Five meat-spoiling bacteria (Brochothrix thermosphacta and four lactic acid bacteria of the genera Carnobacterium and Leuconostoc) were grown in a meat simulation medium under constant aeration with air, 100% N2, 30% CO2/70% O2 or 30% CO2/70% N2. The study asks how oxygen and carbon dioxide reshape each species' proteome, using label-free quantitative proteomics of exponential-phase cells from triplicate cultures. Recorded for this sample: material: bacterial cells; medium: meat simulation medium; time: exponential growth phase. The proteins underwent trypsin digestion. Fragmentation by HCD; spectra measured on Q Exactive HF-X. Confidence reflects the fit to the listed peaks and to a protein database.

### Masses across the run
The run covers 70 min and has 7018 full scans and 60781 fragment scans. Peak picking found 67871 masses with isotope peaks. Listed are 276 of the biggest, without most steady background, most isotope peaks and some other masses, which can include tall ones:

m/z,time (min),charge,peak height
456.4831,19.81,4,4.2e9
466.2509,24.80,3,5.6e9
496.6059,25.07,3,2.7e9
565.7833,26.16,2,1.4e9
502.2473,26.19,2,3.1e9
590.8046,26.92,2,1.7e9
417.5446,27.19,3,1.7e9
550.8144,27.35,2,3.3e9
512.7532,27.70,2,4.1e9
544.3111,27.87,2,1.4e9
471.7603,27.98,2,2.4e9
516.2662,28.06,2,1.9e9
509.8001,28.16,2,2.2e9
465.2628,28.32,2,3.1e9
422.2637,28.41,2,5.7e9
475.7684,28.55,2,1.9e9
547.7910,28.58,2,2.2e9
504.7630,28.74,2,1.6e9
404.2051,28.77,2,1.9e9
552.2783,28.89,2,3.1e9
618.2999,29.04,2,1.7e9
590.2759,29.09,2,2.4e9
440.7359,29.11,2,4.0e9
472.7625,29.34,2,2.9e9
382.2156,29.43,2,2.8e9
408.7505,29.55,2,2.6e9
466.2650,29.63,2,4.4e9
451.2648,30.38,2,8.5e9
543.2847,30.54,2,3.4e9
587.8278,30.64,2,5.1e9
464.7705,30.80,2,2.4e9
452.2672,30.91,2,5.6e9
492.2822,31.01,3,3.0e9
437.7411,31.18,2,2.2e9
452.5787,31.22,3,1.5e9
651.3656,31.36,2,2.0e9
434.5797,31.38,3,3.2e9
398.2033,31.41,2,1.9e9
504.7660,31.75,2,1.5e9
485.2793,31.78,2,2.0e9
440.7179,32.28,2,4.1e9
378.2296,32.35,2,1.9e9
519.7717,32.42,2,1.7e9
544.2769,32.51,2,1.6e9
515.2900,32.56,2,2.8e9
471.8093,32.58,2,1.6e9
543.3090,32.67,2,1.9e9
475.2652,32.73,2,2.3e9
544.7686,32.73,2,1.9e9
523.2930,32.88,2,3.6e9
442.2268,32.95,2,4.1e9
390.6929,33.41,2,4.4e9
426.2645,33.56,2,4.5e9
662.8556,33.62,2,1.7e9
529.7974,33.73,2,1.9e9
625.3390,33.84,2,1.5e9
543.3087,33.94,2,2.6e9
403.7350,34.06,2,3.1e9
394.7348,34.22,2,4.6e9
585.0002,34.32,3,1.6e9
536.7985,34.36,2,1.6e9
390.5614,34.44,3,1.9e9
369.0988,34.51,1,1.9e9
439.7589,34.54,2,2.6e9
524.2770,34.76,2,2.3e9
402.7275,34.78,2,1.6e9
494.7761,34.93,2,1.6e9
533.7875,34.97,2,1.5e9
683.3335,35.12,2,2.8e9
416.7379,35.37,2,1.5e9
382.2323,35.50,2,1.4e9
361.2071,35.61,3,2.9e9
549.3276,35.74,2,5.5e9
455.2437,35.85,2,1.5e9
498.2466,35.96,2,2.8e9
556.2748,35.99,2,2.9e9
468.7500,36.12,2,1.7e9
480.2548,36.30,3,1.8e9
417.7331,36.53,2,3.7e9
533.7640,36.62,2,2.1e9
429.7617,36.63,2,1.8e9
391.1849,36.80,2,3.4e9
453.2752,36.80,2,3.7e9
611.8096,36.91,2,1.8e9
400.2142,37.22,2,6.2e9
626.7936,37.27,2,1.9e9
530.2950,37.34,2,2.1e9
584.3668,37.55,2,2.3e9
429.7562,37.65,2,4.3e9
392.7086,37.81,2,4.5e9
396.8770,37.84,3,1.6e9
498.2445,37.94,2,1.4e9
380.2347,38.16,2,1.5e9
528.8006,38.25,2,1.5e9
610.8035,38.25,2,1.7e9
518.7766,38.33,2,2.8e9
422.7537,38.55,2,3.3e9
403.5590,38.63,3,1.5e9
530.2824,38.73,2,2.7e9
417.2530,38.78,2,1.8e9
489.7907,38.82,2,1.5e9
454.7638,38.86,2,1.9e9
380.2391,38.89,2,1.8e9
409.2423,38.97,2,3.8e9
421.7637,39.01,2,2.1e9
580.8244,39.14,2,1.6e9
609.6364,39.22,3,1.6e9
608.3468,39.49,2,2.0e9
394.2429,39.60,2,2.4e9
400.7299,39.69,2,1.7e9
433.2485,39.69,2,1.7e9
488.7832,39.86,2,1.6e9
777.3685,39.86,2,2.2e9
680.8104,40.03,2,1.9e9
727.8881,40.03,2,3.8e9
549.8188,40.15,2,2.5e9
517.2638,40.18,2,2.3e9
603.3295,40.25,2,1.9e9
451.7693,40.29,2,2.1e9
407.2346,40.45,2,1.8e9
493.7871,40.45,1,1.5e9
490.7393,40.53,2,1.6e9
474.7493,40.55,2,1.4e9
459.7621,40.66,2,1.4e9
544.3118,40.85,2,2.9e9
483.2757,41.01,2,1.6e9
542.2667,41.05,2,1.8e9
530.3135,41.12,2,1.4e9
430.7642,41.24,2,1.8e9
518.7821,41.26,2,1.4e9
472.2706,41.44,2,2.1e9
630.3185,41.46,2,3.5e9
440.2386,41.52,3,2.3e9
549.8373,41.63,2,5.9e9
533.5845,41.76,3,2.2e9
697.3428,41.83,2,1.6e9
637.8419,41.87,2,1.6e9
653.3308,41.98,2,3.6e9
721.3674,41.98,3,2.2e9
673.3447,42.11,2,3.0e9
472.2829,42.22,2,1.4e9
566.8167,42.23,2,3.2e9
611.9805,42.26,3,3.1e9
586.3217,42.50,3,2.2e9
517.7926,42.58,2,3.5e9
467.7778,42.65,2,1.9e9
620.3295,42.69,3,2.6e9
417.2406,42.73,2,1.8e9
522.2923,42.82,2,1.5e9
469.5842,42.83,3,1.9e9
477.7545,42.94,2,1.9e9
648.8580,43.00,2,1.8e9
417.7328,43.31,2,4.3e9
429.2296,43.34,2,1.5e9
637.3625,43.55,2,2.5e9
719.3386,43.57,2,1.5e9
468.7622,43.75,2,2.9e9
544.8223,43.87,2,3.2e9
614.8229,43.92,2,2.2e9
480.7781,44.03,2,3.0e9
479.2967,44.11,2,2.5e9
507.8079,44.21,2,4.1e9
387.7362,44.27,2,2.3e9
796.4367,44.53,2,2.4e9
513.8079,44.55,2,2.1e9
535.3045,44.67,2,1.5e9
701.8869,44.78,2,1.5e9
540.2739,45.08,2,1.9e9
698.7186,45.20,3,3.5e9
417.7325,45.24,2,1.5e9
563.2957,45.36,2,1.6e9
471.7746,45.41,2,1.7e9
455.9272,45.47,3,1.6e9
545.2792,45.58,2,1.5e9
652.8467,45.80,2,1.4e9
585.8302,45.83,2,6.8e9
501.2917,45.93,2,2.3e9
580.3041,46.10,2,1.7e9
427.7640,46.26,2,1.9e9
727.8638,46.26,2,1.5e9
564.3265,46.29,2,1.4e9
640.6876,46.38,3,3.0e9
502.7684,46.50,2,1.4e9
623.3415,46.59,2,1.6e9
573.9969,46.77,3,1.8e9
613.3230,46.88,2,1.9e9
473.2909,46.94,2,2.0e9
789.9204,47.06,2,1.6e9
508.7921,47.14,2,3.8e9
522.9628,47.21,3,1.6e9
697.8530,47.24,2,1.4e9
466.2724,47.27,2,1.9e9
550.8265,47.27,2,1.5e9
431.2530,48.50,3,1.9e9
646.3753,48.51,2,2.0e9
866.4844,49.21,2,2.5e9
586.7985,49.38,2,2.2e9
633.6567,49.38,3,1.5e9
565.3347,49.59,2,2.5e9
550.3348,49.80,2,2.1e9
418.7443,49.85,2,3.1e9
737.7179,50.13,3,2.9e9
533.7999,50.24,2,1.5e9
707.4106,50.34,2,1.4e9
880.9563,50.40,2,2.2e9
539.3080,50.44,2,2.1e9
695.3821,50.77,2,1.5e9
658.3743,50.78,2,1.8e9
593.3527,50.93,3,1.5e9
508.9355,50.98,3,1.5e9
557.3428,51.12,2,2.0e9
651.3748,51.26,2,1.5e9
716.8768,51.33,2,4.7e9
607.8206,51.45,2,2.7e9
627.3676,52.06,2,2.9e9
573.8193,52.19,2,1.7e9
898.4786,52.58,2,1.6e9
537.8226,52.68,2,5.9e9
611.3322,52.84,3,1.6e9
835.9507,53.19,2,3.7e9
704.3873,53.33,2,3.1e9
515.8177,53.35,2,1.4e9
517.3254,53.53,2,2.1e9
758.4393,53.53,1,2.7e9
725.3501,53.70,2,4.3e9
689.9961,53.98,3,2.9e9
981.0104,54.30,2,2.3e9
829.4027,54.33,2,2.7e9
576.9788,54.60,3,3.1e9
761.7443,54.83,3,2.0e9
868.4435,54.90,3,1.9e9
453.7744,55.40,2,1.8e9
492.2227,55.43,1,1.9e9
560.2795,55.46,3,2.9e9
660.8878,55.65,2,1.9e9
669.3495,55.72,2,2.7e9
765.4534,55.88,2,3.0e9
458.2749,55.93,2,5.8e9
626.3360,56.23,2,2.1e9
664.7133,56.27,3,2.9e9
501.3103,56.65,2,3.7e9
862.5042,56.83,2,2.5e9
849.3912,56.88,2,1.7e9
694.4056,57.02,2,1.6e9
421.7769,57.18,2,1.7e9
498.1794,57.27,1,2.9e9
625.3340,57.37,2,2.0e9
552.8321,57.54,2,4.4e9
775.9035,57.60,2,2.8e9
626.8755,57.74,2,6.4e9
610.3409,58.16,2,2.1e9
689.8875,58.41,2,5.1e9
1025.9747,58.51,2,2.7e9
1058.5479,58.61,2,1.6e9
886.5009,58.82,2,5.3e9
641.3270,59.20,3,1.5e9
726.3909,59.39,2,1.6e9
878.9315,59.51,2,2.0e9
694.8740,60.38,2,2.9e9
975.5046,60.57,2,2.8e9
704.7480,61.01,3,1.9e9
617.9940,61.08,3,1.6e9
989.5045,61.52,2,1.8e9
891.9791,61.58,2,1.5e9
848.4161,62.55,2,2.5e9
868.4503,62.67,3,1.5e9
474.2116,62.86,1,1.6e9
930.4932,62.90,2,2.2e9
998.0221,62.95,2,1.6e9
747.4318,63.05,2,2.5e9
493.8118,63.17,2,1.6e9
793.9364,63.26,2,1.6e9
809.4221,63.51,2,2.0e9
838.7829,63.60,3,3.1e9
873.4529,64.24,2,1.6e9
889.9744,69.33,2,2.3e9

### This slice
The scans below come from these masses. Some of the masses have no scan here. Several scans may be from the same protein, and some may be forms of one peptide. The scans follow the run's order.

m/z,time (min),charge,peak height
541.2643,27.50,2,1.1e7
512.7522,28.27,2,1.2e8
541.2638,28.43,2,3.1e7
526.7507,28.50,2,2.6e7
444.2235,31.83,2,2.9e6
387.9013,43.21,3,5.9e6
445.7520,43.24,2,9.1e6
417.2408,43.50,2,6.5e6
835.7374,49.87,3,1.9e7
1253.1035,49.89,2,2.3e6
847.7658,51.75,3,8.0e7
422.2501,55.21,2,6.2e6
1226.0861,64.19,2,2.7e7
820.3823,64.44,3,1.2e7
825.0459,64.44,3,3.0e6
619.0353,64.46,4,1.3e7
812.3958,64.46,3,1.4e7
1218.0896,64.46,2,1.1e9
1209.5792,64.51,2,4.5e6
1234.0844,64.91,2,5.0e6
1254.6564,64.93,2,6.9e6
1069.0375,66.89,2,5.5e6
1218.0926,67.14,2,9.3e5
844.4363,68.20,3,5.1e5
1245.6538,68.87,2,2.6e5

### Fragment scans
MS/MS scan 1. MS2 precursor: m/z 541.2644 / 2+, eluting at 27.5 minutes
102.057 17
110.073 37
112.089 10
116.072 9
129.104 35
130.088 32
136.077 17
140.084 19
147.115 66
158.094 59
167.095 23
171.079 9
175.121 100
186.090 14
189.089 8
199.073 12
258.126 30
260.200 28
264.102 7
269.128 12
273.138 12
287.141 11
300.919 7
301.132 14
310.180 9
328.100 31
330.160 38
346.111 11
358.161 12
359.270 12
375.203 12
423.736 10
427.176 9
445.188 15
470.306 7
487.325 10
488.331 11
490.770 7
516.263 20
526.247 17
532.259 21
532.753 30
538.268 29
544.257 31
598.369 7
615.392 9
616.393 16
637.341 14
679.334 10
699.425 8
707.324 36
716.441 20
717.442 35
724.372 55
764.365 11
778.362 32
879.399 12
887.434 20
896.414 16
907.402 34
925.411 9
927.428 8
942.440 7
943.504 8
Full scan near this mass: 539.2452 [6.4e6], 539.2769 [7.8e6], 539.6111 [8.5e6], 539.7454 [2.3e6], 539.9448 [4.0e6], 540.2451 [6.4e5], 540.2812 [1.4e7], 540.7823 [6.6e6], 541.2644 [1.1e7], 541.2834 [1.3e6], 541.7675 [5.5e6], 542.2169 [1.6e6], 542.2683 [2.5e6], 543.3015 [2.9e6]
ID: H[Carbamidomethyl]YSVYAER - 45%; [Carbamidomethyl]-HYSVYAER - 45%
Source protein: Glyceraldehyde-3-phosphate dehydrogenase (gap, A0AB35FY40)
Fragment ions for the first candidate: 175.121 = y1; 375.203 = y3; 538.268 = y4; 637.341 = y5; 724.372 = y6; 887.434 = y7; 445.188 = b3; 544.257 = b4; 707.324 = b5; 778.362 = b6; 907.402 = b7; 158.094 = y1-17; 287.141 = y2-17; 427.176 = b3-18; 526.247 = b4-18; 167.095 = a1; 330.160 = a2; 516.263 = a4; 532.259 = precursor-18^2; 532.753 = precursor-17^2; 102.057 = Imm-E; 110.073 = Imm-H; 112.089 = Imm-R-17; 136.077 = Imm-Y

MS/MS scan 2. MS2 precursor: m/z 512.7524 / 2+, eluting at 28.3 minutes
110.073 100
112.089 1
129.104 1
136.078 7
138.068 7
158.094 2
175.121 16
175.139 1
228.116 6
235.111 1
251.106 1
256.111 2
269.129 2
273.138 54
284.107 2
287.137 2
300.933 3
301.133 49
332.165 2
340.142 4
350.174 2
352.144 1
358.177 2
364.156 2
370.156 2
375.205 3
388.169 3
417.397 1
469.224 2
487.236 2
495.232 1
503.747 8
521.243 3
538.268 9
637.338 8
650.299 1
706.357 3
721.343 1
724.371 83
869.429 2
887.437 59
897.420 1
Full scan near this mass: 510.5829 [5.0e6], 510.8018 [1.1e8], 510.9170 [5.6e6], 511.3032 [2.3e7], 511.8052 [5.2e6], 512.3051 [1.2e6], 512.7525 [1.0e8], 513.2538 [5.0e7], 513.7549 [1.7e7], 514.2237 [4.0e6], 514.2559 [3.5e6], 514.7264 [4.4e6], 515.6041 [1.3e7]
ID: HYSVYAER - 99%
Source protein: Glyceraldehyde-3-phosphate dehydrogenase (gap, A0AB35FY40)
Fragment ions: 175.121 = y1; 375.205 = y3; 538.268 = y4; 637.338 = y5; 724.371 = y6; 887.437 = y7; 301.133 = b2; 388.169 = b3; 487.236 = b4; 650.299 = b5; 721.343 = b6; 158.094 = y1-17; 287.137 = y2-17; 358.177 = y3-17; 521.243 = y4-17; 706.357 = y6-18; 869.429 = y7-18; 370.156 = b3-18; 469.224 = b4-18; 273.138 = a2; 503.747 = precursor-18^2; 235.111 = YA internal; 251.106 = YS internal; 332.165 = YSV-18 internal; 350.174 = YSV internal; 364.156 = YAE internal; 110.073 = Imm-H; 112.089 = Imm-R-17; 136.078 = Imm-Y

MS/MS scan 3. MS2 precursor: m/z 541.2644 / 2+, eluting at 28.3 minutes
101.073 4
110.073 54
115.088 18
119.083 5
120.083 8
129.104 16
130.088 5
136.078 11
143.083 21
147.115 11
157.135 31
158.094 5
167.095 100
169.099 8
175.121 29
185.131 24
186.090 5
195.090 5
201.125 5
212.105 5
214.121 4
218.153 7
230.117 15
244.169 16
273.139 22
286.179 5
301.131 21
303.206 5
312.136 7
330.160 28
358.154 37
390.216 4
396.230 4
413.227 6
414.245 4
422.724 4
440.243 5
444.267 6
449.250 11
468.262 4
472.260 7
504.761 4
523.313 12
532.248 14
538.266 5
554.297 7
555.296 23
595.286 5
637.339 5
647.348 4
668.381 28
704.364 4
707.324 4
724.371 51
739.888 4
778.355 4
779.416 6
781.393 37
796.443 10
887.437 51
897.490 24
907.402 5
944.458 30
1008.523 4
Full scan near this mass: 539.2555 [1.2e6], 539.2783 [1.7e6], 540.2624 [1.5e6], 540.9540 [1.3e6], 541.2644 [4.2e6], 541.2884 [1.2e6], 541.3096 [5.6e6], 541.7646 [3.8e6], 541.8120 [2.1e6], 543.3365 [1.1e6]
Compared with scan 2, this peptide measures about 57.02 Da heavier. Recurring here: scan 2's y1, y4, y5, y6 and y7. Moved by the same mass: scan 2's b2 to 358.154, b5 to 707.324, b6 to 778.355.
ID: H[Carbamidomethyl]YSVYAER - 85%
Source protein: Glyceraldehyde-3-phosphate dehydrogenase (gap, A0AB35FY40)
Fragment ions: 175.121 = y1; 538.266 = y4; 637.339 = y5; 724.371 = y6; 887.437 = y7; 358.154 = b2; 707.324 = b5; 778.355 = b6; 907.402 = b7; 158.094 = y1-17; 167.095 = a1; 330.160 = a2; 110.073 = Imm-H; 136.078 = Imm-Y

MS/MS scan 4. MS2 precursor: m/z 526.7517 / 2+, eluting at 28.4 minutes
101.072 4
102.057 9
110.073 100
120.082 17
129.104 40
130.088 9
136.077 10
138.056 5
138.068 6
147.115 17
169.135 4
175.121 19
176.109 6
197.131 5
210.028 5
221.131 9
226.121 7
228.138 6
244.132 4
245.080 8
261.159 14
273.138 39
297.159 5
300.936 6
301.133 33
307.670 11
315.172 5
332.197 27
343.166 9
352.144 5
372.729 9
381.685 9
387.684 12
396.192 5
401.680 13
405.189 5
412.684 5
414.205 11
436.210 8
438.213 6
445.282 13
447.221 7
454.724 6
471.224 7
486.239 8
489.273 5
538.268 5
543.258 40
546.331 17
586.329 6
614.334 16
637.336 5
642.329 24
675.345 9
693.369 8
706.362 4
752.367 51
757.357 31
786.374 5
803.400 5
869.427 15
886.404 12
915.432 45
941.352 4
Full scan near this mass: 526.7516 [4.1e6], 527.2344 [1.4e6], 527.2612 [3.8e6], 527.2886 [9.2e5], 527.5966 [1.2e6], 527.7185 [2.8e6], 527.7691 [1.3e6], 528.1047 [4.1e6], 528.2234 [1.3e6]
Relative to scan 2, the neutral mass is about 28.00 Da heavier. The peaks in common include scan 2's b2, y1, y4 and y5. Shifted by that mass: scan 2's y6 to 752.367, y7 to 915.432.
ID: HYS[Formyl]VYAER - 90%
Source protein: Glyceraldehyde-3-phosphate dehydrogenase (gap, A0AB35FY40)
Fragment ions: 175.121 = y1; 538.268 = y4; 637.336 = y5; 752.367 = y6; 915.432 = y7; 301.133 = b2; 273.138 = a2; 102.057 = Imm-E; 110.073 = Imm-H; 136.077 = Imm-Y

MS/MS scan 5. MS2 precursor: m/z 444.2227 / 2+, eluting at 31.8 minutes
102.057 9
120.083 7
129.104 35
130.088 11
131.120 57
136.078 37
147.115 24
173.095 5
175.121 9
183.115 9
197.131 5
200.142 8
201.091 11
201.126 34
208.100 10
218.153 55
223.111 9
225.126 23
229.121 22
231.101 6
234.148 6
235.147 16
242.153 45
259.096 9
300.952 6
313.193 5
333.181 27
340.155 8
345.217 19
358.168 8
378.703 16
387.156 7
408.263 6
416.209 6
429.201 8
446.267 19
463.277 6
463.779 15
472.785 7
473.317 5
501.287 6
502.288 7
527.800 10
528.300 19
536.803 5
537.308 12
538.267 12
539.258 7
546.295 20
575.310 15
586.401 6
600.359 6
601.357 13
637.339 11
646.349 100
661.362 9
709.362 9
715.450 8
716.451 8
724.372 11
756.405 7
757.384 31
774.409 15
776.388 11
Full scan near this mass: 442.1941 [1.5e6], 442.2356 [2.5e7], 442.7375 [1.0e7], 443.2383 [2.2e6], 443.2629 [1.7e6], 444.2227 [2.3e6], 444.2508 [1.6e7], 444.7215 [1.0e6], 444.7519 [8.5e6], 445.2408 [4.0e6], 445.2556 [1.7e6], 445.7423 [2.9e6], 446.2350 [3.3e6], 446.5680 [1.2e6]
Relative to scan 2, this peptide measures about 137.06 Da lighter. The peaks in common include scan 2's y1, y4, y5 and y6.
ID: YSVYAER - 65%
Source protein: Glyceraldehyde-3-phosphate dehydrogenase (gap, A0AB35FY40), if the peptide is right
Fragment ions: 175.121 = y1; 538.267 = y4; 637.339 = y5; 724.372 = y6; 358.168 = y3-17; 223.111 = a2; 136.078 = Imm-Y

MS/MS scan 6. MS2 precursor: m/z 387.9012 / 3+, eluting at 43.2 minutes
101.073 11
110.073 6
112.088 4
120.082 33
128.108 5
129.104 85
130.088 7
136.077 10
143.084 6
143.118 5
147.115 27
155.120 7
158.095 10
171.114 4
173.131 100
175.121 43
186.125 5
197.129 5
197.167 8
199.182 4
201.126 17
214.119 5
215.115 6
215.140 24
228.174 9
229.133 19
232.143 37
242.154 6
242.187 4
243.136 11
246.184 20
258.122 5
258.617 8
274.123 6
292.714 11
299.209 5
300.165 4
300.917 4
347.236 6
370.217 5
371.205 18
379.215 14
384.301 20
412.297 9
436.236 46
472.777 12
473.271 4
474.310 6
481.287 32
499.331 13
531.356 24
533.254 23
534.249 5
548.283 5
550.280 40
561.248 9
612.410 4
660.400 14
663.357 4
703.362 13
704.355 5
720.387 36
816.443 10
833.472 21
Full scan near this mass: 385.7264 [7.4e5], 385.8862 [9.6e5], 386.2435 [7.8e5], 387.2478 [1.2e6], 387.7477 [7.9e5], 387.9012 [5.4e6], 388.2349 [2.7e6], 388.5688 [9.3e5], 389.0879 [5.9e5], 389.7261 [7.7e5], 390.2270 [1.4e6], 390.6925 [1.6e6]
ID: TVKIGINGFGR - 99%
Source protein: Glyceraldehyde-3-phosphate dehydrogenase (gap, A0AB35FY40)
Fragment ions: 175.121 = y1; 232.143 = y2; 379.215 = y3; 436.236 = y4; 550.280 = y5; 720.387 = y7; 833.472 = y8; 481.287 = y9^2; 201.126 = b2; 499.331 = b5; 612.410 = b6; 158.095 = y1-17; 215.115 = y2-17; 533.254 = y5-17; 703.362 = y7-17; 816.443 = y8-17; 472.777 = y9-17^2; 173.131 = a2; 143.118 = IG-28 internal; 171.114 = IG internal; 228.174 = VK internal; 299.209 = KIG internal; 412.297 = KIGI internal; 112.088 = Imm-R-17; 120.082 = Imm-F

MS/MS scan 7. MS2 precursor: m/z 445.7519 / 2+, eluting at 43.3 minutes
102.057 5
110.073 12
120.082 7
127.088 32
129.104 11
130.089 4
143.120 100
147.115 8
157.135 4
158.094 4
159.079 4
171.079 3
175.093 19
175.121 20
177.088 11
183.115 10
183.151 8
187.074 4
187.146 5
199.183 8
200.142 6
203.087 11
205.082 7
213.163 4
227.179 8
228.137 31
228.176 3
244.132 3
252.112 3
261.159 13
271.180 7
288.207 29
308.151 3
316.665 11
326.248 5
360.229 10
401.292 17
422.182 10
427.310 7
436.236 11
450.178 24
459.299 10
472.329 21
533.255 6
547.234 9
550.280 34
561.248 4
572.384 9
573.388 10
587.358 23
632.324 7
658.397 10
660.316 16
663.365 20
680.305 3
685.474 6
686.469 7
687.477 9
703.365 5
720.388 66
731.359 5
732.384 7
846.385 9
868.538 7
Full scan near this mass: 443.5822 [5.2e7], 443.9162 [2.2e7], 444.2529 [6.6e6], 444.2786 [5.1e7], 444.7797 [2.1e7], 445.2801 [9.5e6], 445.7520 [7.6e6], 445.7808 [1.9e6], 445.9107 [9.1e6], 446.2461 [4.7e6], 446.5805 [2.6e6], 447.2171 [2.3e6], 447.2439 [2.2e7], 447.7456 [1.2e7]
Relative to scan 6, the neutral mass is about 271.19 Da lighter. The peaks in common include that scan's y1, y4, y5 and y7. Shifted by that mass: scan 6's b5 to 228.137 (b2 here).
ID: [Carbamidomethyl]-IGINGFGR - 85%
Source protein: Glyceraldehyde-3-phosphate dehydrogenase (gap, A0AB35FY40)
Fragment ions: 175.121 = y1; 436.236 = y4; 550.280 = y5; 663.365 = y6; 720.388 = y7; 228.137 = b2; 158.094 = y1-17; 533.255 = y5-17; 703.365 = y7-17; 143.120 = a1; 200.142 = a2; 120.082 = Imm-F

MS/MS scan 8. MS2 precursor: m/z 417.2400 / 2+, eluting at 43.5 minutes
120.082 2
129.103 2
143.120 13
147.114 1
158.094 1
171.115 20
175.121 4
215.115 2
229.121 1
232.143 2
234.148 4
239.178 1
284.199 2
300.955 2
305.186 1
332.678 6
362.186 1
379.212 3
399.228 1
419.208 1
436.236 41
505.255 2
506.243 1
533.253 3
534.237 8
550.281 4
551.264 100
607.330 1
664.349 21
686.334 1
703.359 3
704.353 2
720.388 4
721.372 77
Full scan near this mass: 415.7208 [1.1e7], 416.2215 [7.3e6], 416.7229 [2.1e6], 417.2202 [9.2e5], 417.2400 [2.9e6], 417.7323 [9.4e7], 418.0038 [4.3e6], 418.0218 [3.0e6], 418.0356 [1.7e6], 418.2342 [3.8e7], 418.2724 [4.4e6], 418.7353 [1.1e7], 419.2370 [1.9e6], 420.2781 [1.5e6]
Compared with scan 7, this peptide measures about 57.02 Da lighter. Shared peaks include that scan's y1, y4, y5 and y7. Moved by the same mass: scan 7's b2 to 171.115.
ID: IGINGFGR - 99%
Source protein: Glyceraldehyde-3-phosphate dehydrogenase (gap, A0AB35FY40)
Fragment ions: 175.121 = y1; 232.143 = y2; 379.212 = y3; 436.236 = y4; 550.281 = y5; 720.388 = y7; 171.115 = b2; 284.199 = b3; 158.094 = y1-17; 215.115 = y2-17; 362.186 = y3-17; 419.208 = y4-17; 533.253 = y5-17; 703.359 = y7-17; 143.120 = a2; 120.082 = Imm-F

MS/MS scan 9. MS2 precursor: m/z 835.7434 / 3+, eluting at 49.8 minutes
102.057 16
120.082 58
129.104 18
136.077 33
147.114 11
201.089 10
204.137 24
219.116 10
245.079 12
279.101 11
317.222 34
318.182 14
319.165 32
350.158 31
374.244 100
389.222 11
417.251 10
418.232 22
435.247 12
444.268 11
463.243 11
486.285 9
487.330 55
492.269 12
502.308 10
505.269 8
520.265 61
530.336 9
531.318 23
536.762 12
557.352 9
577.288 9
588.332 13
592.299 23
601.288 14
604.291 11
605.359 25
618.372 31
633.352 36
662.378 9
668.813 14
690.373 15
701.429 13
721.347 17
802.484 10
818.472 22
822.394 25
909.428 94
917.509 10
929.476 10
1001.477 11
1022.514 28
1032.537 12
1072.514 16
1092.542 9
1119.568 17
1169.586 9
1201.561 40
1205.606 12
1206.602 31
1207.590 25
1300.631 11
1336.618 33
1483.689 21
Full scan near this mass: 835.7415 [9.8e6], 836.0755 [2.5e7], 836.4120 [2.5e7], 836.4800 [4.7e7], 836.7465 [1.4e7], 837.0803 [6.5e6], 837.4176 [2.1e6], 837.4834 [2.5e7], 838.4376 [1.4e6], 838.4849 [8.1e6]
ID: YDSIHGTLNAEVSSDDTGIIVNGK - 90%
Source protein: Glyceraldehyde-3-phosphate dehydrogenase (gap, A0AB35FY40)
Fragment ions: 147.114 = y1; 204.137 = y2; 318.182 = y3; 417.251 = y4; 530.336 = y5; 1205.606 = y12; 279.101 = b2; 1001.477 = b9; 1072.514 = b10; 536.762 = b10^2; 1201.561 = b11; 601.288 = b11^2; 1300.631 = b12; 129.104 = y1-18; 102.057 = Imm-E; 136.077 = Imm-Y
Likely co-fragmented peptide: GVVDRVDTSYDEFISTESTQEK, charge 3, m/z 835.73; its peaks: 505.269 = y4; 592.299 = y5; 721.347 = y6; 822.394 = y7; 909.428 = y8; 929.476 = b9; 1022.514 = y9; 1092.542 = b10; 1169.586 = y10; 1336.618 = b12; 1483.689 = b13

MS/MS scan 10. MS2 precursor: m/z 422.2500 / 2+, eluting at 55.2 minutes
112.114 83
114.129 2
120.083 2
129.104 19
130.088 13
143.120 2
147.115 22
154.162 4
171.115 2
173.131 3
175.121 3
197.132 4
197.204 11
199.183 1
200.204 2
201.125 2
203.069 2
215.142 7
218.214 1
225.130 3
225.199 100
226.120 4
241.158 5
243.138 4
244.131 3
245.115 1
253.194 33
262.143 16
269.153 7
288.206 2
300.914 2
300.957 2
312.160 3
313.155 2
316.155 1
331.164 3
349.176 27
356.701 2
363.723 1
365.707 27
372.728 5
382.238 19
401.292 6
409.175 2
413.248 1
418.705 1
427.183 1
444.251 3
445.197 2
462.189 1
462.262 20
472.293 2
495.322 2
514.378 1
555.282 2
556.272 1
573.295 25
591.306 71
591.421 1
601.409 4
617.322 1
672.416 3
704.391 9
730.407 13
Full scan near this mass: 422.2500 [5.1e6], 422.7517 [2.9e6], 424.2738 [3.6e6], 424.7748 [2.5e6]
ID: [Delta:H(2)C(2)]-ILELSDK - 85%
Source protein: Glyceraldehyde-3-phosphate dehydrogenase (gap, A0AB35FY40)
Fragment ions: 147.115 = y1; 262.143 = y2; 349.176 = y3; 462.262 = y4; 591.306 = y5; 704.391 = y6; 253.194 = b2; 382.238 = b3; 495.322 = b4; 129.104 = y1-18; 130.088 = y1-17; 244.131 = y2-18; 245.115 = y2-17; 331.164 = y3-18; 444.251 = y4-18; 573.295 = y5-18; 112.114 = a1; 225.199 = a2; 413.248 = precursor-18^2; 173.131 = LS-28 internal; 201.125 = LS internal; 203.069 = SD internal; 215.142 = LE-28 internal; 243.138 = LE internal; 316.155 = LSD internal; 445.197 = ELSD internal

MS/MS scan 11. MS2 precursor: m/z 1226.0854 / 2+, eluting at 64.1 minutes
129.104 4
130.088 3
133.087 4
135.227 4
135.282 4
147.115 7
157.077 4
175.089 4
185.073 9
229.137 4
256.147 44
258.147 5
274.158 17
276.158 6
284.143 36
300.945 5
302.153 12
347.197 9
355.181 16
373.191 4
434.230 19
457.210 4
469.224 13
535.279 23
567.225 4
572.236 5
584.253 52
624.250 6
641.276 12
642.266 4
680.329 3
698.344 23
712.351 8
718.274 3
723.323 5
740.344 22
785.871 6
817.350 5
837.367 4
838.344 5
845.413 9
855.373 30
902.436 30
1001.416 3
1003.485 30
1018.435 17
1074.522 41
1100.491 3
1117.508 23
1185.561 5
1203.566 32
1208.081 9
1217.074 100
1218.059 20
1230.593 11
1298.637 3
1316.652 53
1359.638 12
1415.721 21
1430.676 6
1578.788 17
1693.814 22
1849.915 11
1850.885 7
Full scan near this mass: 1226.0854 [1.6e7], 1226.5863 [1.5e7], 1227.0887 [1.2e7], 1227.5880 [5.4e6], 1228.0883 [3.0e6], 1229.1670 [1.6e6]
ID: W[Oxidation]VANDGVDYVLEATGFYTSAEK - 75%
Source protein: Glyceraldehyde-3-phosphate dehydrogenase (gap, A0AB35FY40), if the peptide is right
Fragment ions: 147.115 = y1; 276.158 = y2; 347.197 = y3; 434.230 = y4; 535.279 = y5; 698.344 = y6; 845.413 = y7; 902.436 = y8; 1003.485 = y9; 1074.522 = y10; 1203.566 = y11; 1316.652 = y12; 1415.721 = y13; 1578.788 = y14; 1693.814 = y15; 1849.915 = y17; 302.153 = b2; 373.191 = b3; 129.104 = y1-18; 130.088 = y1-17; 258.147 = y2-18; 680.329 = y6-18; 1185.561 = y11-18; 1298.637 = y12-18; 284.143 = b2-18; 355.181 = b3-18; 469.224 = b4-18; 584.253 = b5-18; 641.276 = b6-18; 642.266 = b6-17; 740.344 = b7-18; 855.373 = b8-18; 1018.435 = b9-18; 1117.508 = b10-18; 1230.593 = b11-18; 1359.638 = b12-18; 1430.676 = b13-18; 175.089 = a1; 274.158 = a2; 1217.074 = precursor-18^2

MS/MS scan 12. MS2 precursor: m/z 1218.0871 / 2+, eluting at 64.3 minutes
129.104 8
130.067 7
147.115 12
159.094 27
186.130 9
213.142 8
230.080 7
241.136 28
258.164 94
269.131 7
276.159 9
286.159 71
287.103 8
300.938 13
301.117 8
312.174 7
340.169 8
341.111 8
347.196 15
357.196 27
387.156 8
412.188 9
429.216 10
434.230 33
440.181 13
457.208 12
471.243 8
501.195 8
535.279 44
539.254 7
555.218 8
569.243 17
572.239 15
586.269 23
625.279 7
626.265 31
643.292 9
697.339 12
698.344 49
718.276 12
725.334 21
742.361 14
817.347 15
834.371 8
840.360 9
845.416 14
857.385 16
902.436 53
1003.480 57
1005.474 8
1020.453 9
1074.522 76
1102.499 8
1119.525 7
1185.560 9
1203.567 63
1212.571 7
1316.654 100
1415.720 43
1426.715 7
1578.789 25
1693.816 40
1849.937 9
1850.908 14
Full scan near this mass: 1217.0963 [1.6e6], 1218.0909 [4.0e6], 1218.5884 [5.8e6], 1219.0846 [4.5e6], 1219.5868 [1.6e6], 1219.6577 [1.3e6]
ID: WVANDGVDYVLEATGFYTSAEK - 99%
Source protein: Glyceraldehyde-3-phosphate dehydrogenase (gap, A0AB35FY40)
Fragment ions: 147.115 = y1; 276.159 = y2; 347.196 = y3; 434.230 = y4; 535.279 = y5; 698.344 = y6; 845.416 = y7; 902.436 = y8; 1003.480 = y9; 1074.522 = y10; 1203.567 = y11; 1316.654 = y12; 1415.720 = y13; 1578.789 = y14; 1693.816 = y15; 286.159 = b2; 357.196 = b3; 471.243 = b4; 586.269 = b5; 643.292 = b6; 742.361 = b7; 857.385 = b8; 1020.453 = b9; 1119.525 = b10; 129.104 = y1-18; 1185.560 = y11-18; 569.243 = b5-17; 625.279 = b6-18; 626.265 = b6-17; 725.334 = b7-17; 840.360 = b8-17; 1102.499 = b10-17; 258.164 = a2; 230.080 = ND internal; 287.103 = NDG internal; 301.117 = AND internal; 387.156 = DGVD internal; 159.094 = Imm-W

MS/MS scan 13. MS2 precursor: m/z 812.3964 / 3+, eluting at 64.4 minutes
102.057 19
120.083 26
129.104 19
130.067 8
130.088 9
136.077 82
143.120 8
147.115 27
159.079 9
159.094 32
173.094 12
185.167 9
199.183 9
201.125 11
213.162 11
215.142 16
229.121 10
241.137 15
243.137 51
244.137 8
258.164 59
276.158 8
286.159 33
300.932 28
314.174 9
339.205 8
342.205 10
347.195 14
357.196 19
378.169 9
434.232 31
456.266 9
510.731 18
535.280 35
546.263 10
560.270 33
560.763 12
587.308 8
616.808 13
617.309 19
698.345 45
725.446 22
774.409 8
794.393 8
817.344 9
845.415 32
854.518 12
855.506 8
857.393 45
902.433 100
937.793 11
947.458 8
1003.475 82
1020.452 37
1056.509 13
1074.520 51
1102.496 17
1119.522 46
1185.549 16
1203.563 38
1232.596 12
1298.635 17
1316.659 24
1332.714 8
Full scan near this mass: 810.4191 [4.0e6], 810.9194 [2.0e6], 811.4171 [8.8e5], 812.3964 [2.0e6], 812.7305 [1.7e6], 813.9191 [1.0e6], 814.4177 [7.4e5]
Same neutral mass as scan 12, in a different charge state and at about the same time. The peaks in common include scan 12's y5, y6, y7, y8, y9, y10, y11 and y12.
ID: WVANDGVDYVLEATGFYTSAEK - 99%
Source protein: Glyceraldehyde-3-phosphate dehydrogenase (gap, A0AB35FY40)
Fragment ions: 147.115 = y1; 276.158 = y2; 347.195 = y3; 434.232 = y4; 535.280 = y5; 698.345 = y6; 845.415 = y7; 902.433 = y8; 1003.475 = y9; 1074.520 = y10; 1203.563 = y11; 1316.659 = y12; 286.159 = b2; 357.196 = b3; 857.393 = b8; 1020.452 = b9; 1119.522 = b10; 1232.596 = b11; 129.104 = y1-18; 130.088 = y1-17; 130.067 = y2-17^2; 1056.509 = y10-18; 1185.549 = y11-18; 1298.635 = y12-18; 1102.496 = b10-17; 258.164 = a2; 159.079 = TG internal; 173.094 = AT internal; 185.167 = VL-28 internal; 213.162 = VL internal; 215.142 = LE-28 internal; 243.137 = LE internal; 314.174 = LEA internal; 342.205 = VLE internal; 378.169 = VDY internal; 102.057 = Imm-E; 120.083 = Imm-F; 136.077 = Imm-Y; 159.094 = Imm-W

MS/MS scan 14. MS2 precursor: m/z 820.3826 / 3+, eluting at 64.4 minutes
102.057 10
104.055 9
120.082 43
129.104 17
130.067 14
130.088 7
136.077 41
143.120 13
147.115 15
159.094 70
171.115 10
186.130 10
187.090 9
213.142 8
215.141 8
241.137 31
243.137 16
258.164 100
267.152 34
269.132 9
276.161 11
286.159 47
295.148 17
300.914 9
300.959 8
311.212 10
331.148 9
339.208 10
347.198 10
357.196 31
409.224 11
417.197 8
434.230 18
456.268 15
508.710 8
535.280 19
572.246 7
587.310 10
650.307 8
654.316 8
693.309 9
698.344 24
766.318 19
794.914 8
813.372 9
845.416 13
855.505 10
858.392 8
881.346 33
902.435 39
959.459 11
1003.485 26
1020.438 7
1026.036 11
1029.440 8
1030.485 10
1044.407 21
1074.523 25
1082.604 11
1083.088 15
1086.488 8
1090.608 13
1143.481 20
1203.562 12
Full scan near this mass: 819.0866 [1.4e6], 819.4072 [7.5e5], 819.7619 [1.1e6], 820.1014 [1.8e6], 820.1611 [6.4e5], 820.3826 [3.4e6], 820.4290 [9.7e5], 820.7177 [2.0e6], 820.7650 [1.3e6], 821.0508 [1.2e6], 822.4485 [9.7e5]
Compared with scan 13, the neutral mass is about 23.96 Da heavier. Recurring here: scan 13's y4, y5, y6, y7, y8, y9, y10 and y11. Moved by the same mass: that scan's b8 to 881.346, b9 to 1044.407, b10 to 1143.481.
ID: WVANDGVDYVLEATGFYTSAEK with an aluminium ion in place of three protons (+23.958 Da) (unlocalised) - 90%
Source protein: Glyceraldehyde-3-phosphate dehydrogenase (gap, A0AB35FY40)
Fragment ions: 147.115 = y1; 276.161 = y2; 347.198 = y3; 434.230 = y4; 535.280 = y5; 698.344 = y6; 845.416 = y7; 902.435 = y8; 1003.485 = y9; 1074.523 = y10; 1203.562 = y11; 286.159 = b2; 357.196 = b3; 766.318 = b7; 881.346 = b8; 1044.407 = b9; 1143.481 = b10; 129.104 = y1-18; 130.088 = y1-17; 258.164 = a2; 143.120 = VA-28 internal; 171.115 = VA internal; 215.141 = LE-28 internal; 243.137 = LE internal; 102.057 = Imm-E; 120.082 = Imm-F; 136.077 = Imm-Y; 159.094 = Imm-W

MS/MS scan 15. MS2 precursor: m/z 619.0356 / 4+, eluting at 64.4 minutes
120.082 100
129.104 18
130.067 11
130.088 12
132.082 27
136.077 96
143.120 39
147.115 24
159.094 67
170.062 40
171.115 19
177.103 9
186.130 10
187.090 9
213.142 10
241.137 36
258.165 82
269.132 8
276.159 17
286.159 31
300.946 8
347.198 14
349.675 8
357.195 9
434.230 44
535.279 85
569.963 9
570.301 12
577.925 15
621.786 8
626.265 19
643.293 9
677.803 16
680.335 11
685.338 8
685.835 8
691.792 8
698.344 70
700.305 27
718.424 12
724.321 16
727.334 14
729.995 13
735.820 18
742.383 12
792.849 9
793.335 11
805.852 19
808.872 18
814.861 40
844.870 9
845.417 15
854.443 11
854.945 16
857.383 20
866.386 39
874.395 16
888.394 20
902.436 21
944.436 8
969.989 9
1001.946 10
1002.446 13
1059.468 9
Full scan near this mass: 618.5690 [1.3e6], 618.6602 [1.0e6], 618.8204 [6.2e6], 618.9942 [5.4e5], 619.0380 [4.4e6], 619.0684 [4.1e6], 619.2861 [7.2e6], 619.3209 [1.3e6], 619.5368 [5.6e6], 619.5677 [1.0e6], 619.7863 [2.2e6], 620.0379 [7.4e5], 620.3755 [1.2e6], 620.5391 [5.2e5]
Relative to scan 13, this peptide measures about 37.95 Da heavier. The peaks in common include that scan's y1, y2, y3, y4, y5, y6, y7 and y8.
ID: WVANDGVDYVLEATGFYTSAEK + a calcium ion in place of two protons (+37.947 Da) (site open) - 90%
Source protein: Glyceraldehyde-3-phosphate dehydrogenase (gap, A0AB35FY40)
Fragment ions: 147.115 = y1; 276.159 = y2; 347.198 = y3; 434.230 = y4; 535.279 = y5; 698.344 = y6; 349.675 = y6^2; 845.417 = y7; 902.436 = y8; 677.803 = y12^2; 727.334 = y13^2; 808.872 = y14^2; 866.386 = y15^2; 944.436 = y17^2; 1001.946 = y18^2; 286.159 = b2; 357.195 = b3; 643.293 = b6; 857.383 = b8; 129.104 = y1-18; 130.088 = y1-17; 130.067 = y2-17^2; 680.335 = y6-18; 626.265 = b6-17; 1002.446 = b9-18; 258.165 = a2; 143.120 = VA-28 internal; 171.115 = VA internal; 120.082 = Imm-F; 136.077 = Imm-Y; 159.094 = Imm-W

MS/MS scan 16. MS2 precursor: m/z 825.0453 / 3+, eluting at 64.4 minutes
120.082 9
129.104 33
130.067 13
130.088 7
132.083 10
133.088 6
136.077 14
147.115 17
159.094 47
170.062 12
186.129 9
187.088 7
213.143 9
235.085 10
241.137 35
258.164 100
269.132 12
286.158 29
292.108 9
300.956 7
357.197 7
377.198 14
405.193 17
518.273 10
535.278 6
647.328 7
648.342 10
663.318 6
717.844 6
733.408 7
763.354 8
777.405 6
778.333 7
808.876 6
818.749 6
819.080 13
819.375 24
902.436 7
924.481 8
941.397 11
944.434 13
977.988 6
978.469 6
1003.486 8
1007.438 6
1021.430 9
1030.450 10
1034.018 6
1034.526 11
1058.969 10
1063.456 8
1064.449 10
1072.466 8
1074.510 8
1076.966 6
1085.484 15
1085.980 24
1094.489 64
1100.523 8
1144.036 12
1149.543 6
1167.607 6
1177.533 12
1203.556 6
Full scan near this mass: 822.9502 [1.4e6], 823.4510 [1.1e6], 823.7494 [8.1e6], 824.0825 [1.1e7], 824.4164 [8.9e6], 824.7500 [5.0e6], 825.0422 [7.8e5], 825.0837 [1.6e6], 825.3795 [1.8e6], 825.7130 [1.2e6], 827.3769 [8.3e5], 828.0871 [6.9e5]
ID: WVANDGVDYVLEATGFYTSAEK with a calcium ion in place of two protons (+37.947 Da); the site is not settled - 40%
Source protein: Glyceraldehyde-3-phosphate dehydrogenase (gap, A0AB35FY40), if the peptide is right
Fragment ions: 147.115 = y1; 535.278 = y5; 902.436 = y8; 1003.486 = y9; 944.434 = y17^2; 1058.969 = y19^2; 1094.489 = y20^2; 286.158 = b2; 357.197 = b3; 129.104 = y1-18; 130.088 = y1-17; 1085.484 = y20-18^2; 1085.980 = y20-17^2; 258.164 = a2; 819.375 = precursor-17^3; 120.082 = Imm-F; 136.077 = Imm-Y; 159.094 = Imm-W

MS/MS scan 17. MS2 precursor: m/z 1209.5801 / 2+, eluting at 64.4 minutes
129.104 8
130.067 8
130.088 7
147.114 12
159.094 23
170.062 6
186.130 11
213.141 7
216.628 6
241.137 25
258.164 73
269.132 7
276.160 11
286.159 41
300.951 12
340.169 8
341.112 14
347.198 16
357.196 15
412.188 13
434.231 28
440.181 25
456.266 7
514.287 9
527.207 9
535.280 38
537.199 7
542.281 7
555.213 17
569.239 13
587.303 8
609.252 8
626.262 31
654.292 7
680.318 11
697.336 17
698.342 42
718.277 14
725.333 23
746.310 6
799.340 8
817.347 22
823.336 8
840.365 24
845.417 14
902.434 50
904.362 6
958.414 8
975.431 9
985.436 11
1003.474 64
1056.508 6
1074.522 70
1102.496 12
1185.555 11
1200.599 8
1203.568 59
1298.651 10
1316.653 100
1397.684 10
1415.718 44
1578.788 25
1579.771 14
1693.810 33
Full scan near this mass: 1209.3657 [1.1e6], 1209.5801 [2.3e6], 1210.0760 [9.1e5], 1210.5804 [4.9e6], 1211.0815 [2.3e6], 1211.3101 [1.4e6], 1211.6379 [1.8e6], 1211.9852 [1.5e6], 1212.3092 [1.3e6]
Compared with scan 12, this peptide measures about 17.01 Da lighter. The peaks in common include that scan's y8, y9, y10, y11, y12, y13, y14 and y15. Shifted by that mass: that scan's b6 to 626.262, b7 to 725.333, b8 to 840.365, b10 to 1102.496.
ID: WVAN[Ammonia-loss]DGVDYVLEATGFYTSAEK - 70%
Source protein: Glyceraldehyde-3-phosphate dehydrogenase (gap, A0AB35FY40), if the peptide is right
Fragment ions: 147.114 = y1; 276.160 = y2; 347.198 = y3; 434.231 = y4; 535.280 = y5; 698.342 = y6; 845.417 = y7; 902.434 = y8; 1003.474 = y9; 1074.522 = y10; 1203.568 = y11; 1316.653 = y12; 1415.718 = y13; 1578.788 = y14; 1693.810 = y15; 286.159 = b2; 357.196 = b3; 569.239 = b5; 626.262 = b6; 725.333 = b7; 840.365 = b8; 1102.496 = b10; 129.104 = y1-18; 130.088 = y1-17; 1056.508 = y10-18; 1185.555 = y11-18; 1298.651 = y12-18; 823.336 = b8-17; 258.164 = a2; 697.336 = a7; 341.112 = AN[Ammonia-loss]DG internal; 412.188 = FYT internal; 159.094 = Imm-W

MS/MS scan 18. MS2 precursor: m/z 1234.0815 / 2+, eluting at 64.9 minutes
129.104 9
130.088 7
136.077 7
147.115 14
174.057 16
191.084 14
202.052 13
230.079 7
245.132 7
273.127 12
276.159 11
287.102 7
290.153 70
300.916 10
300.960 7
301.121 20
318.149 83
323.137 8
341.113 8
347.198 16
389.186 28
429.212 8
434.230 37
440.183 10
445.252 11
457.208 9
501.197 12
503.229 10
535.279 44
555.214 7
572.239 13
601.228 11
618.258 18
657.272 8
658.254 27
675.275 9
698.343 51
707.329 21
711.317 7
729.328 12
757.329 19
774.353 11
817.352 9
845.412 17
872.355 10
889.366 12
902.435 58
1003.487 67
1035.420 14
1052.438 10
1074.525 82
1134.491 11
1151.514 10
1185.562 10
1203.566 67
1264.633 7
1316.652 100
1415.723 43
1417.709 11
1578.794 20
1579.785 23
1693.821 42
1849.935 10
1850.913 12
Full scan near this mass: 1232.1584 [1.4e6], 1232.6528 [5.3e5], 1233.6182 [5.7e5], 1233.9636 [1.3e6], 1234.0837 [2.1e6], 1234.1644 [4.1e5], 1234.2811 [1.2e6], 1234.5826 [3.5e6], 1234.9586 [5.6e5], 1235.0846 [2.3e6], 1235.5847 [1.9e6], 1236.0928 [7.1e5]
Relative to scan 13, the neutral mass is about 31.98 Da heavier. Shared peaks include scan 13's y5, y6, y7, y8, y9, y10, y11 and y12. Shifted by that mass: that scan's b2 to 318.149, b3 to 389.186, b9 to 1052.438, b10 to 1151.514.
ID: W[Dioxidation]VANDGVDYVLEATGFYTSAEK - 90%
Source protein: Glyceraldehyde-3-phosphate dehydrogenase (gap, A0AB35FY40)
Fragment ions: 147.115 = y1; 276.159 = y2; 347.198 = y3; 434.230 = y4; 535.279 = y5; 698.343 = y6; 845.412 = y7; 902.435 = y8; 1003.487 = y9; 1074.525 = y10; 1203.566 = y11; 1316.652 = y12; 1415.723 = y13; 1578.794 = y14; 1693.821 = y15; 318.149 = b2; 389.186 = b3; 503.229 = b4; 618.258 = b5; 675.275 = b6; 774.353 = b7; 1052.438 = b9; 1151.514 = b10; 129.104 = y1-18; 130.088 = y1-17; 1185.562 = y11-18; 601.228 = b5-17; 657.272 = b6-18; 658.254 = b6-17; 757.329 = b7-17; 872.355 = b8-17; 1035.420 = b9-17; 1134.491 = b10-17; 191.084 = a1; 290.153 = a2; 230.079 = ND internal; 287.102 = NDG internal; 136.077 = Imm-Y; 1579.785 = y14 13C

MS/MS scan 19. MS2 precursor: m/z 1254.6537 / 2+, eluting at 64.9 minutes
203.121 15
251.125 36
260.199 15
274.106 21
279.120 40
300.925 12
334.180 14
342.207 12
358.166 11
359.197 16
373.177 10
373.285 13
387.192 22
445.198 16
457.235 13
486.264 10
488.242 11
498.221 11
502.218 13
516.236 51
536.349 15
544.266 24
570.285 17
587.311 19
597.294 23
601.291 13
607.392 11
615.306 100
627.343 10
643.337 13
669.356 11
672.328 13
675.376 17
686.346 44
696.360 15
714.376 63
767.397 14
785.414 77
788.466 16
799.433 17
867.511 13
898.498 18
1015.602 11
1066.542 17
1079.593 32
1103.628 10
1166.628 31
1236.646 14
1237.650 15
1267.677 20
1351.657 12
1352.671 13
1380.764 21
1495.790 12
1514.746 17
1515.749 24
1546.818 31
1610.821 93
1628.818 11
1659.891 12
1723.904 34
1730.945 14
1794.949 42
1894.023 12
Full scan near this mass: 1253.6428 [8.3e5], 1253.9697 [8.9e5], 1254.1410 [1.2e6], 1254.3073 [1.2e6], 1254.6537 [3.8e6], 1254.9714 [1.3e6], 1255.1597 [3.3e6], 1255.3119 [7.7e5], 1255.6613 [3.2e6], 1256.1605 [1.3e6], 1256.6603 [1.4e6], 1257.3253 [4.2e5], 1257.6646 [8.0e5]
ID: ASDIEVVAIN[Deamidated]DLTSPDM[Oxidation]LAYLLK - 99%
Source protein: Glyceraldehyde-3-phosphate dehydrogenase (gap, A0AB35FY40)
Fragment ions: 260.199 = y2; 373.285 = y3; 536.349 = y4; 607.392 = y5; 867.511 = y7; 1079.593 = y9; 1166.628 = y10; 1267.677 = y11; 1380.764 = y12; 1495.790 = y13; 1610.821 = y14; 1723.904 = y15; 1794.949 = y16; 1894.023 = y17; 274.106 = b3; 387.192 = b4; 516.236 = b5; 615.306 = b6; 714.376 = b7; 785.414 = b8; 898.498 = b9; 1015.602 = y9-64; 1546.818 = y14-64; 1730.945 = y16-64; 498.221 = b5-18; 597.294 = b6-18; 696.360 = b7-18; 767.397 = b8-18; 359.197 = a4; 488.242 = a5; 587.311 = a6; 342.207 = IEV internal; 358.166 = DIE internal; 445.198 = SDIE internal; 457.235 = DIEV internal

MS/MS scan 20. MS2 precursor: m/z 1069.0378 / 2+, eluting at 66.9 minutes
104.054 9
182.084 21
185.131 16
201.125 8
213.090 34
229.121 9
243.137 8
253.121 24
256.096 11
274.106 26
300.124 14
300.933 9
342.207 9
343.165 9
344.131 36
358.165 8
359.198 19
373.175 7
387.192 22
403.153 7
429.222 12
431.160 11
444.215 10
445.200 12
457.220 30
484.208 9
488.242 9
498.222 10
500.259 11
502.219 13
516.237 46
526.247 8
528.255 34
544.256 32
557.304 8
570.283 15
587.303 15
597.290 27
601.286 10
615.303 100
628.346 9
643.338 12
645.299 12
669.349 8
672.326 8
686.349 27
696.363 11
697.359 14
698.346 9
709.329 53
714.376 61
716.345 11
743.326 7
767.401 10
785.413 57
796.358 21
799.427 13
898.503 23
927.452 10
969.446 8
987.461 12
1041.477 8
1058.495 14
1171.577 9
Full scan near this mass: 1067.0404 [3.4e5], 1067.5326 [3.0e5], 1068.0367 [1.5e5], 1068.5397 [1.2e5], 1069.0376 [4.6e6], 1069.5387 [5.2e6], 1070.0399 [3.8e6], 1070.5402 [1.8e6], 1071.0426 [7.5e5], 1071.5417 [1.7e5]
Compared with scan 19, the neutral mass is about 371.23 Da lighter. Recurring here: that scan's b3, b4, b5, b6, b7, b8 and b9.
ID: ASDIEVVAINDLTSPDMLAY - 99%
Source protein: Glyceraldehyde-3-phosphate dehydrogenase (gap, A0AB35FY40)
Fragment ions: 182.084 = y1; 253.121 = y2; 709.329 = y6; 796.358 = y7; 274.106 = b3; 387.192 = b4; 516.237 = b5; 615.303 = b6; 714.376 = b7; 785.413 = b8; 898.503 = b9; 256.096 = b3-18; 498.222 = b5-18; 597.290 = b6-18; 696.363 = b7-18; 767.401 = b8-18; 359.198 = a4; 488.242 = a5; 185.131 = AI internal; 201.125 = DI-28 internal; 213.090 = PD internal; 229.121 = DI internal; 243.137 = IE internal; 300.124 = SPD internal; 342.207 = IEV internal; 343.165 = IND internal; 344.131 = PDM internal; 358.165 = DIE internal; 444.215 = NDLT internal; 445.200 = SDIE internal; 457.220 = PDML internal; 528.255 = PDMLA internal; 104.054 = Imm-M

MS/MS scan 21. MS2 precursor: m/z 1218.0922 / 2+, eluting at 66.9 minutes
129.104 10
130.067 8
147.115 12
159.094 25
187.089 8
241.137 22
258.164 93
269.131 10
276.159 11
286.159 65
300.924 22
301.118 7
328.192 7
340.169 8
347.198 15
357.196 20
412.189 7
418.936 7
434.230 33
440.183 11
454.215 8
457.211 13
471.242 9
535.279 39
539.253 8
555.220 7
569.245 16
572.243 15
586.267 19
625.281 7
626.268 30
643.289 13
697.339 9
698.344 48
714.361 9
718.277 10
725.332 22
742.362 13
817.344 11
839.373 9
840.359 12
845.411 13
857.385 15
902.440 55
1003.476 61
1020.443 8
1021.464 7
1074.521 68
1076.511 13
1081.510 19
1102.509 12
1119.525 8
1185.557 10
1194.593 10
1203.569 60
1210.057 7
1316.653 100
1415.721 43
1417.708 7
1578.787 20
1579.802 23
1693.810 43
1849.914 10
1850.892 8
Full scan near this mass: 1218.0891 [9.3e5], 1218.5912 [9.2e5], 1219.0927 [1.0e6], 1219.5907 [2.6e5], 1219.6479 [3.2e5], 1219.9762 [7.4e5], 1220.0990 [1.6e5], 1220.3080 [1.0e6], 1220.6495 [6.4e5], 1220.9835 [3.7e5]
The same neutral mass as scan 13, at another charge, but 3 min later. The peaks in common include that scan's y5, y6, y7, y8, y9, y10, y11 and y12.
ID: WVANDGVDYVLEATGFYTSAEK - 99%
Source protein: Glyceraldehyde-3-phosphate dehydrogenase (gap, A0AB35FY40)
Fragment ions: 147.115 = y1; 276.159 = y2; 347.198 = y3; 434.230 = y4; 535.279 = y5; 698.344 = y6; 845.411 = y7; 902.440 = y8; 1003.476 = y9; 1074.521 = y10; 1203.569 = y11; 1316.653 = y12; 1415.721 = y13; 1578.787 = y14; 1693.810 = y15; 1849.914 = y17; 286.159 = b2; 357.196 = b3; 471.242 = b4; 586.267 = b5; 643.289 = b6; 742.362 = b7; 857.385 = b8; 1119.525 = b10; 129.104 = y1-18; 1185.557 = y11-18; 454.215 = b4-17; 569.245 = b5-17; 625.281 = b6-18; 626.268 = b6-17; 725.332 = b7-17; 839.373 = b8-18; 840.359 = b8-17; 258.164 = a2; 714.361 = a7; 301.118 = AND internal; 412.189 = FYT internal; 159.094 = Imm-W; 1579.802 = y14 13C

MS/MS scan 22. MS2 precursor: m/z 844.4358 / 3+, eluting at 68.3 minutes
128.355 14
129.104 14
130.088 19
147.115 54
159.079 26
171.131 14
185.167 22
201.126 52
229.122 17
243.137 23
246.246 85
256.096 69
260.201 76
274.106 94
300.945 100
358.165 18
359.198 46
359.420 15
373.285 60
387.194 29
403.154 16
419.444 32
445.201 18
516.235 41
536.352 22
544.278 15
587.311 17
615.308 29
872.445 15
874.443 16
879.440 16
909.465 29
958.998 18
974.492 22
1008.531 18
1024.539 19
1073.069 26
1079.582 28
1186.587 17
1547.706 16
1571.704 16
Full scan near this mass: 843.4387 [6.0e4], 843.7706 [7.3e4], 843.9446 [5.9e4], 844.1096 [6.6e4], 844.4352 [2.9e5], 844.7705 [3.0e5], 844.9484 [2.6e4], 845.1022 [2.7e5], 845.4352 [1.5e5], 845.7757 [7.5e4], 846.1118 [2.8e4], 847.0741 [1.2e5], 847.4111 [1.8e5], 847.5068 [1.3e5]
Against scan 19, the neutral mass is about 22.99 Da heavier. Recurring here: scan 19's b3, b4, b5, b6, y2, y3 and y4.
ID: ASDIEVVAINDLTSPDM[Oxidation]LAYLLK with an aluminium ion in place of three protons (+23.958 Da); the site is not settled - 90%
Source protein: Glyceraldehyde-3-phosphate dehydrogenase (gap, A0AB35FY40)
Fragment ions: 147.115 = y1; 260.201 = y2; 373.285 = y3; 536.352 = y4; 909.465 = y16^2; 958.998 = y17^2; 1008.531 = y18^2; 1073.069 = y19^2; 159.079 = b2; 274.106 = b3; 387.194 = b4; 516.235 = b5; 615.308 = b6; 129.104 = y1-18; 130.088 = y1-17; 256.096 = b3-18; 359.198 = a4; 587.311 = a6; 201.126 = DI-28 internal; 229.122 = DI internal; 243.137 = IE internal; 358.165 = DIE internal; 445.201 = SDIE internal

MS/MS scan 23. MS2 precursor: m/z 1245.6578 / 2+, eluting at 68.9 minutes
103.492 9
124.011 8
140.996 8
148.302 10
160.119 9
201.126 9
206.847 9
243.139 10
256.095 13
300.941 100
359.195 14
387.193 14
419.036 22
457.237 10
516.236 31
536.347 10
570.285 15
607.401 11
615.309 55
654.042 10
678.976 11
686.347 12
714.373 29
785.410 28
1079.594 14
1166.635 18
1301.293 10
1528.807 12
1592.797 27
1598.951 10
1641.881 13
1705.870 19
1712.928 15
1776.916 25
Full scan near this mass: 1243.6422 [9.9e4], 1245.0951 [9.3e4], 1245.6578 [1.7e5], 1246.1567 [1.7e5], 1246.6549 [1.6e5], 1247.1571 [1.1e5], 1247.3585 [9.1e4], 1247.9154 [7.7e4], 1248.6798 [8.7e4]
ID: ASDIEVVAIN[Ammonia-loss]DLTSPDM[Oxidation]LAYLLK - 35%
Source protein: Glyceraldehyde-3-phosphate dehydrogenase (gap, A0AB35FY40), if the peptide is right
Fragment ions: 536.347 = y4; 1079.594 = y9; 1166.635 = y10; 1592.797 = y14; 1705.870 = y15; 1776.916 = y16; 387.193 = b4; 516.236 = b5; 615.309 = b6; 714.373 = b7; 785.410 = b8; 1528.807 = y14-64; 1641.881 = y15-64; 1712.928 = y16-64; 256.095 = b3-18; 359.195 = a4; 457.237 = DIEV internal

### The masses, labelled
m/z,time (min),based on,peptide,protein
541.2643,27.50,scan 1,H[Carbamidomethyl]YSVYAER (site uncertain),gap
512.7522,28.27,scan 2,HYSVYAER,gap
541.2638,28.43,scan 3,H[Carbamidomethyl]YSVYAER,gap
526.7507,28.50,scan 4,HYS[Formyl]VYAER,gap
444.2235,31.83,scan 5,YSVYAER (uncertain),"gap, if the peptide is right"
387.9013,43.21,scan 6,TVKIGINGFGR,gap
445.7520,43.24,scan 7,[Carbamidomethyl]-IGINGFGR,gap
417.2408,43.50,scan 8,IGINGFGR,gap
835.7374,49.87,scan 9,YDSIHGTLNAEVSSDDTGIIVNGK,gap
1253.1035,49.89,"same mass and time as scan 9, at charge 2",YDSIHGTLNAEVSSDDTGIIVNGK,gap
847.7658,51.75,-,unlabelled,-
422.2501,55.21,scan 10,[Delta:H(2)C(2)]-ILELSDK,gap
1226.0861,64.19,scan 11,W[Oxidation]VANDGVDYVLEATGFYTSAEK (uncertain),"gap, if the peptide is right"
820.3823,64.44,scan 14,WVANDGVDYVLEATGFYTSAEK with an aluminium ion in place of three protons (+23.958 Da) (unlocalised),gap
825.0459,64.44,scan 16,"WVANDGVDYVLEATGFYTSAEK and a calcium ion in place of two protons (+37.947 Da), position not fixed by the fragments (only a guess)","gap, if the peptide is right"
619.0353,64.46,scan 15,"WVANDGVDYVLEATGFYTSAEK plus a calcium ion in place of two protons (+37.947 Da), site not determined",gap
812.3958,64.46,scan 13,WVANDGVDYVLEATGFYTSAEK,gap
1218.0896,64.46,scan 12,WVANDGVDYVLEATGFYTSAEK,gap
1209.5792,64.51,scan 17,WVAN[Ammonia-loss]DGVDYVLEATGFYTSAEK (uncertain),"gap, if the peptide is right"
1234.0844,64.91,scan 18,W[Dioxidation]VANDGVDYVLEATGFYTSAEK,gap
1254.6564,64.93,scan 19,ASDIEVVAIN[Deamidated]DLTSPDM[Oxidation]LAYLLK,gap
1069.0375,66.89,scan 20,ASDIEVVAINDLTSPDMLAY,gap
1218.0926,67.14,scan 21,WVANDGVDYVLEATGFYTSAEK,gap
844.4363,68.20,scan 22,ASDIEVVAINDLTSPDM[Oxidation]LAYLLK with an aluminium ion in place of three protons (+23.958 Da) (unlocalised),gap
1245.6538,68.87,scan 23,ASDIEVVAIN[Ammonia-loss]DLTSPDM[Oxidation]LAYLLK (only a guess),"gap, if the peptide is right"

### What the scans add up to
- Scans 1, 2, 3, 4, 6, 7, 8, 9, 10, 12, 13, 14, 15, 18, 19, 20, 21 and 22: 8 peptides of Glyceraldehyde-3-phosphate dehydrogenase (gap, A0AB35FY40). These scans cover residues 2-12, 21-82 and 89-110 of its 338 residues. Scans 5, 11, 16, 17 and 23 may belong here too.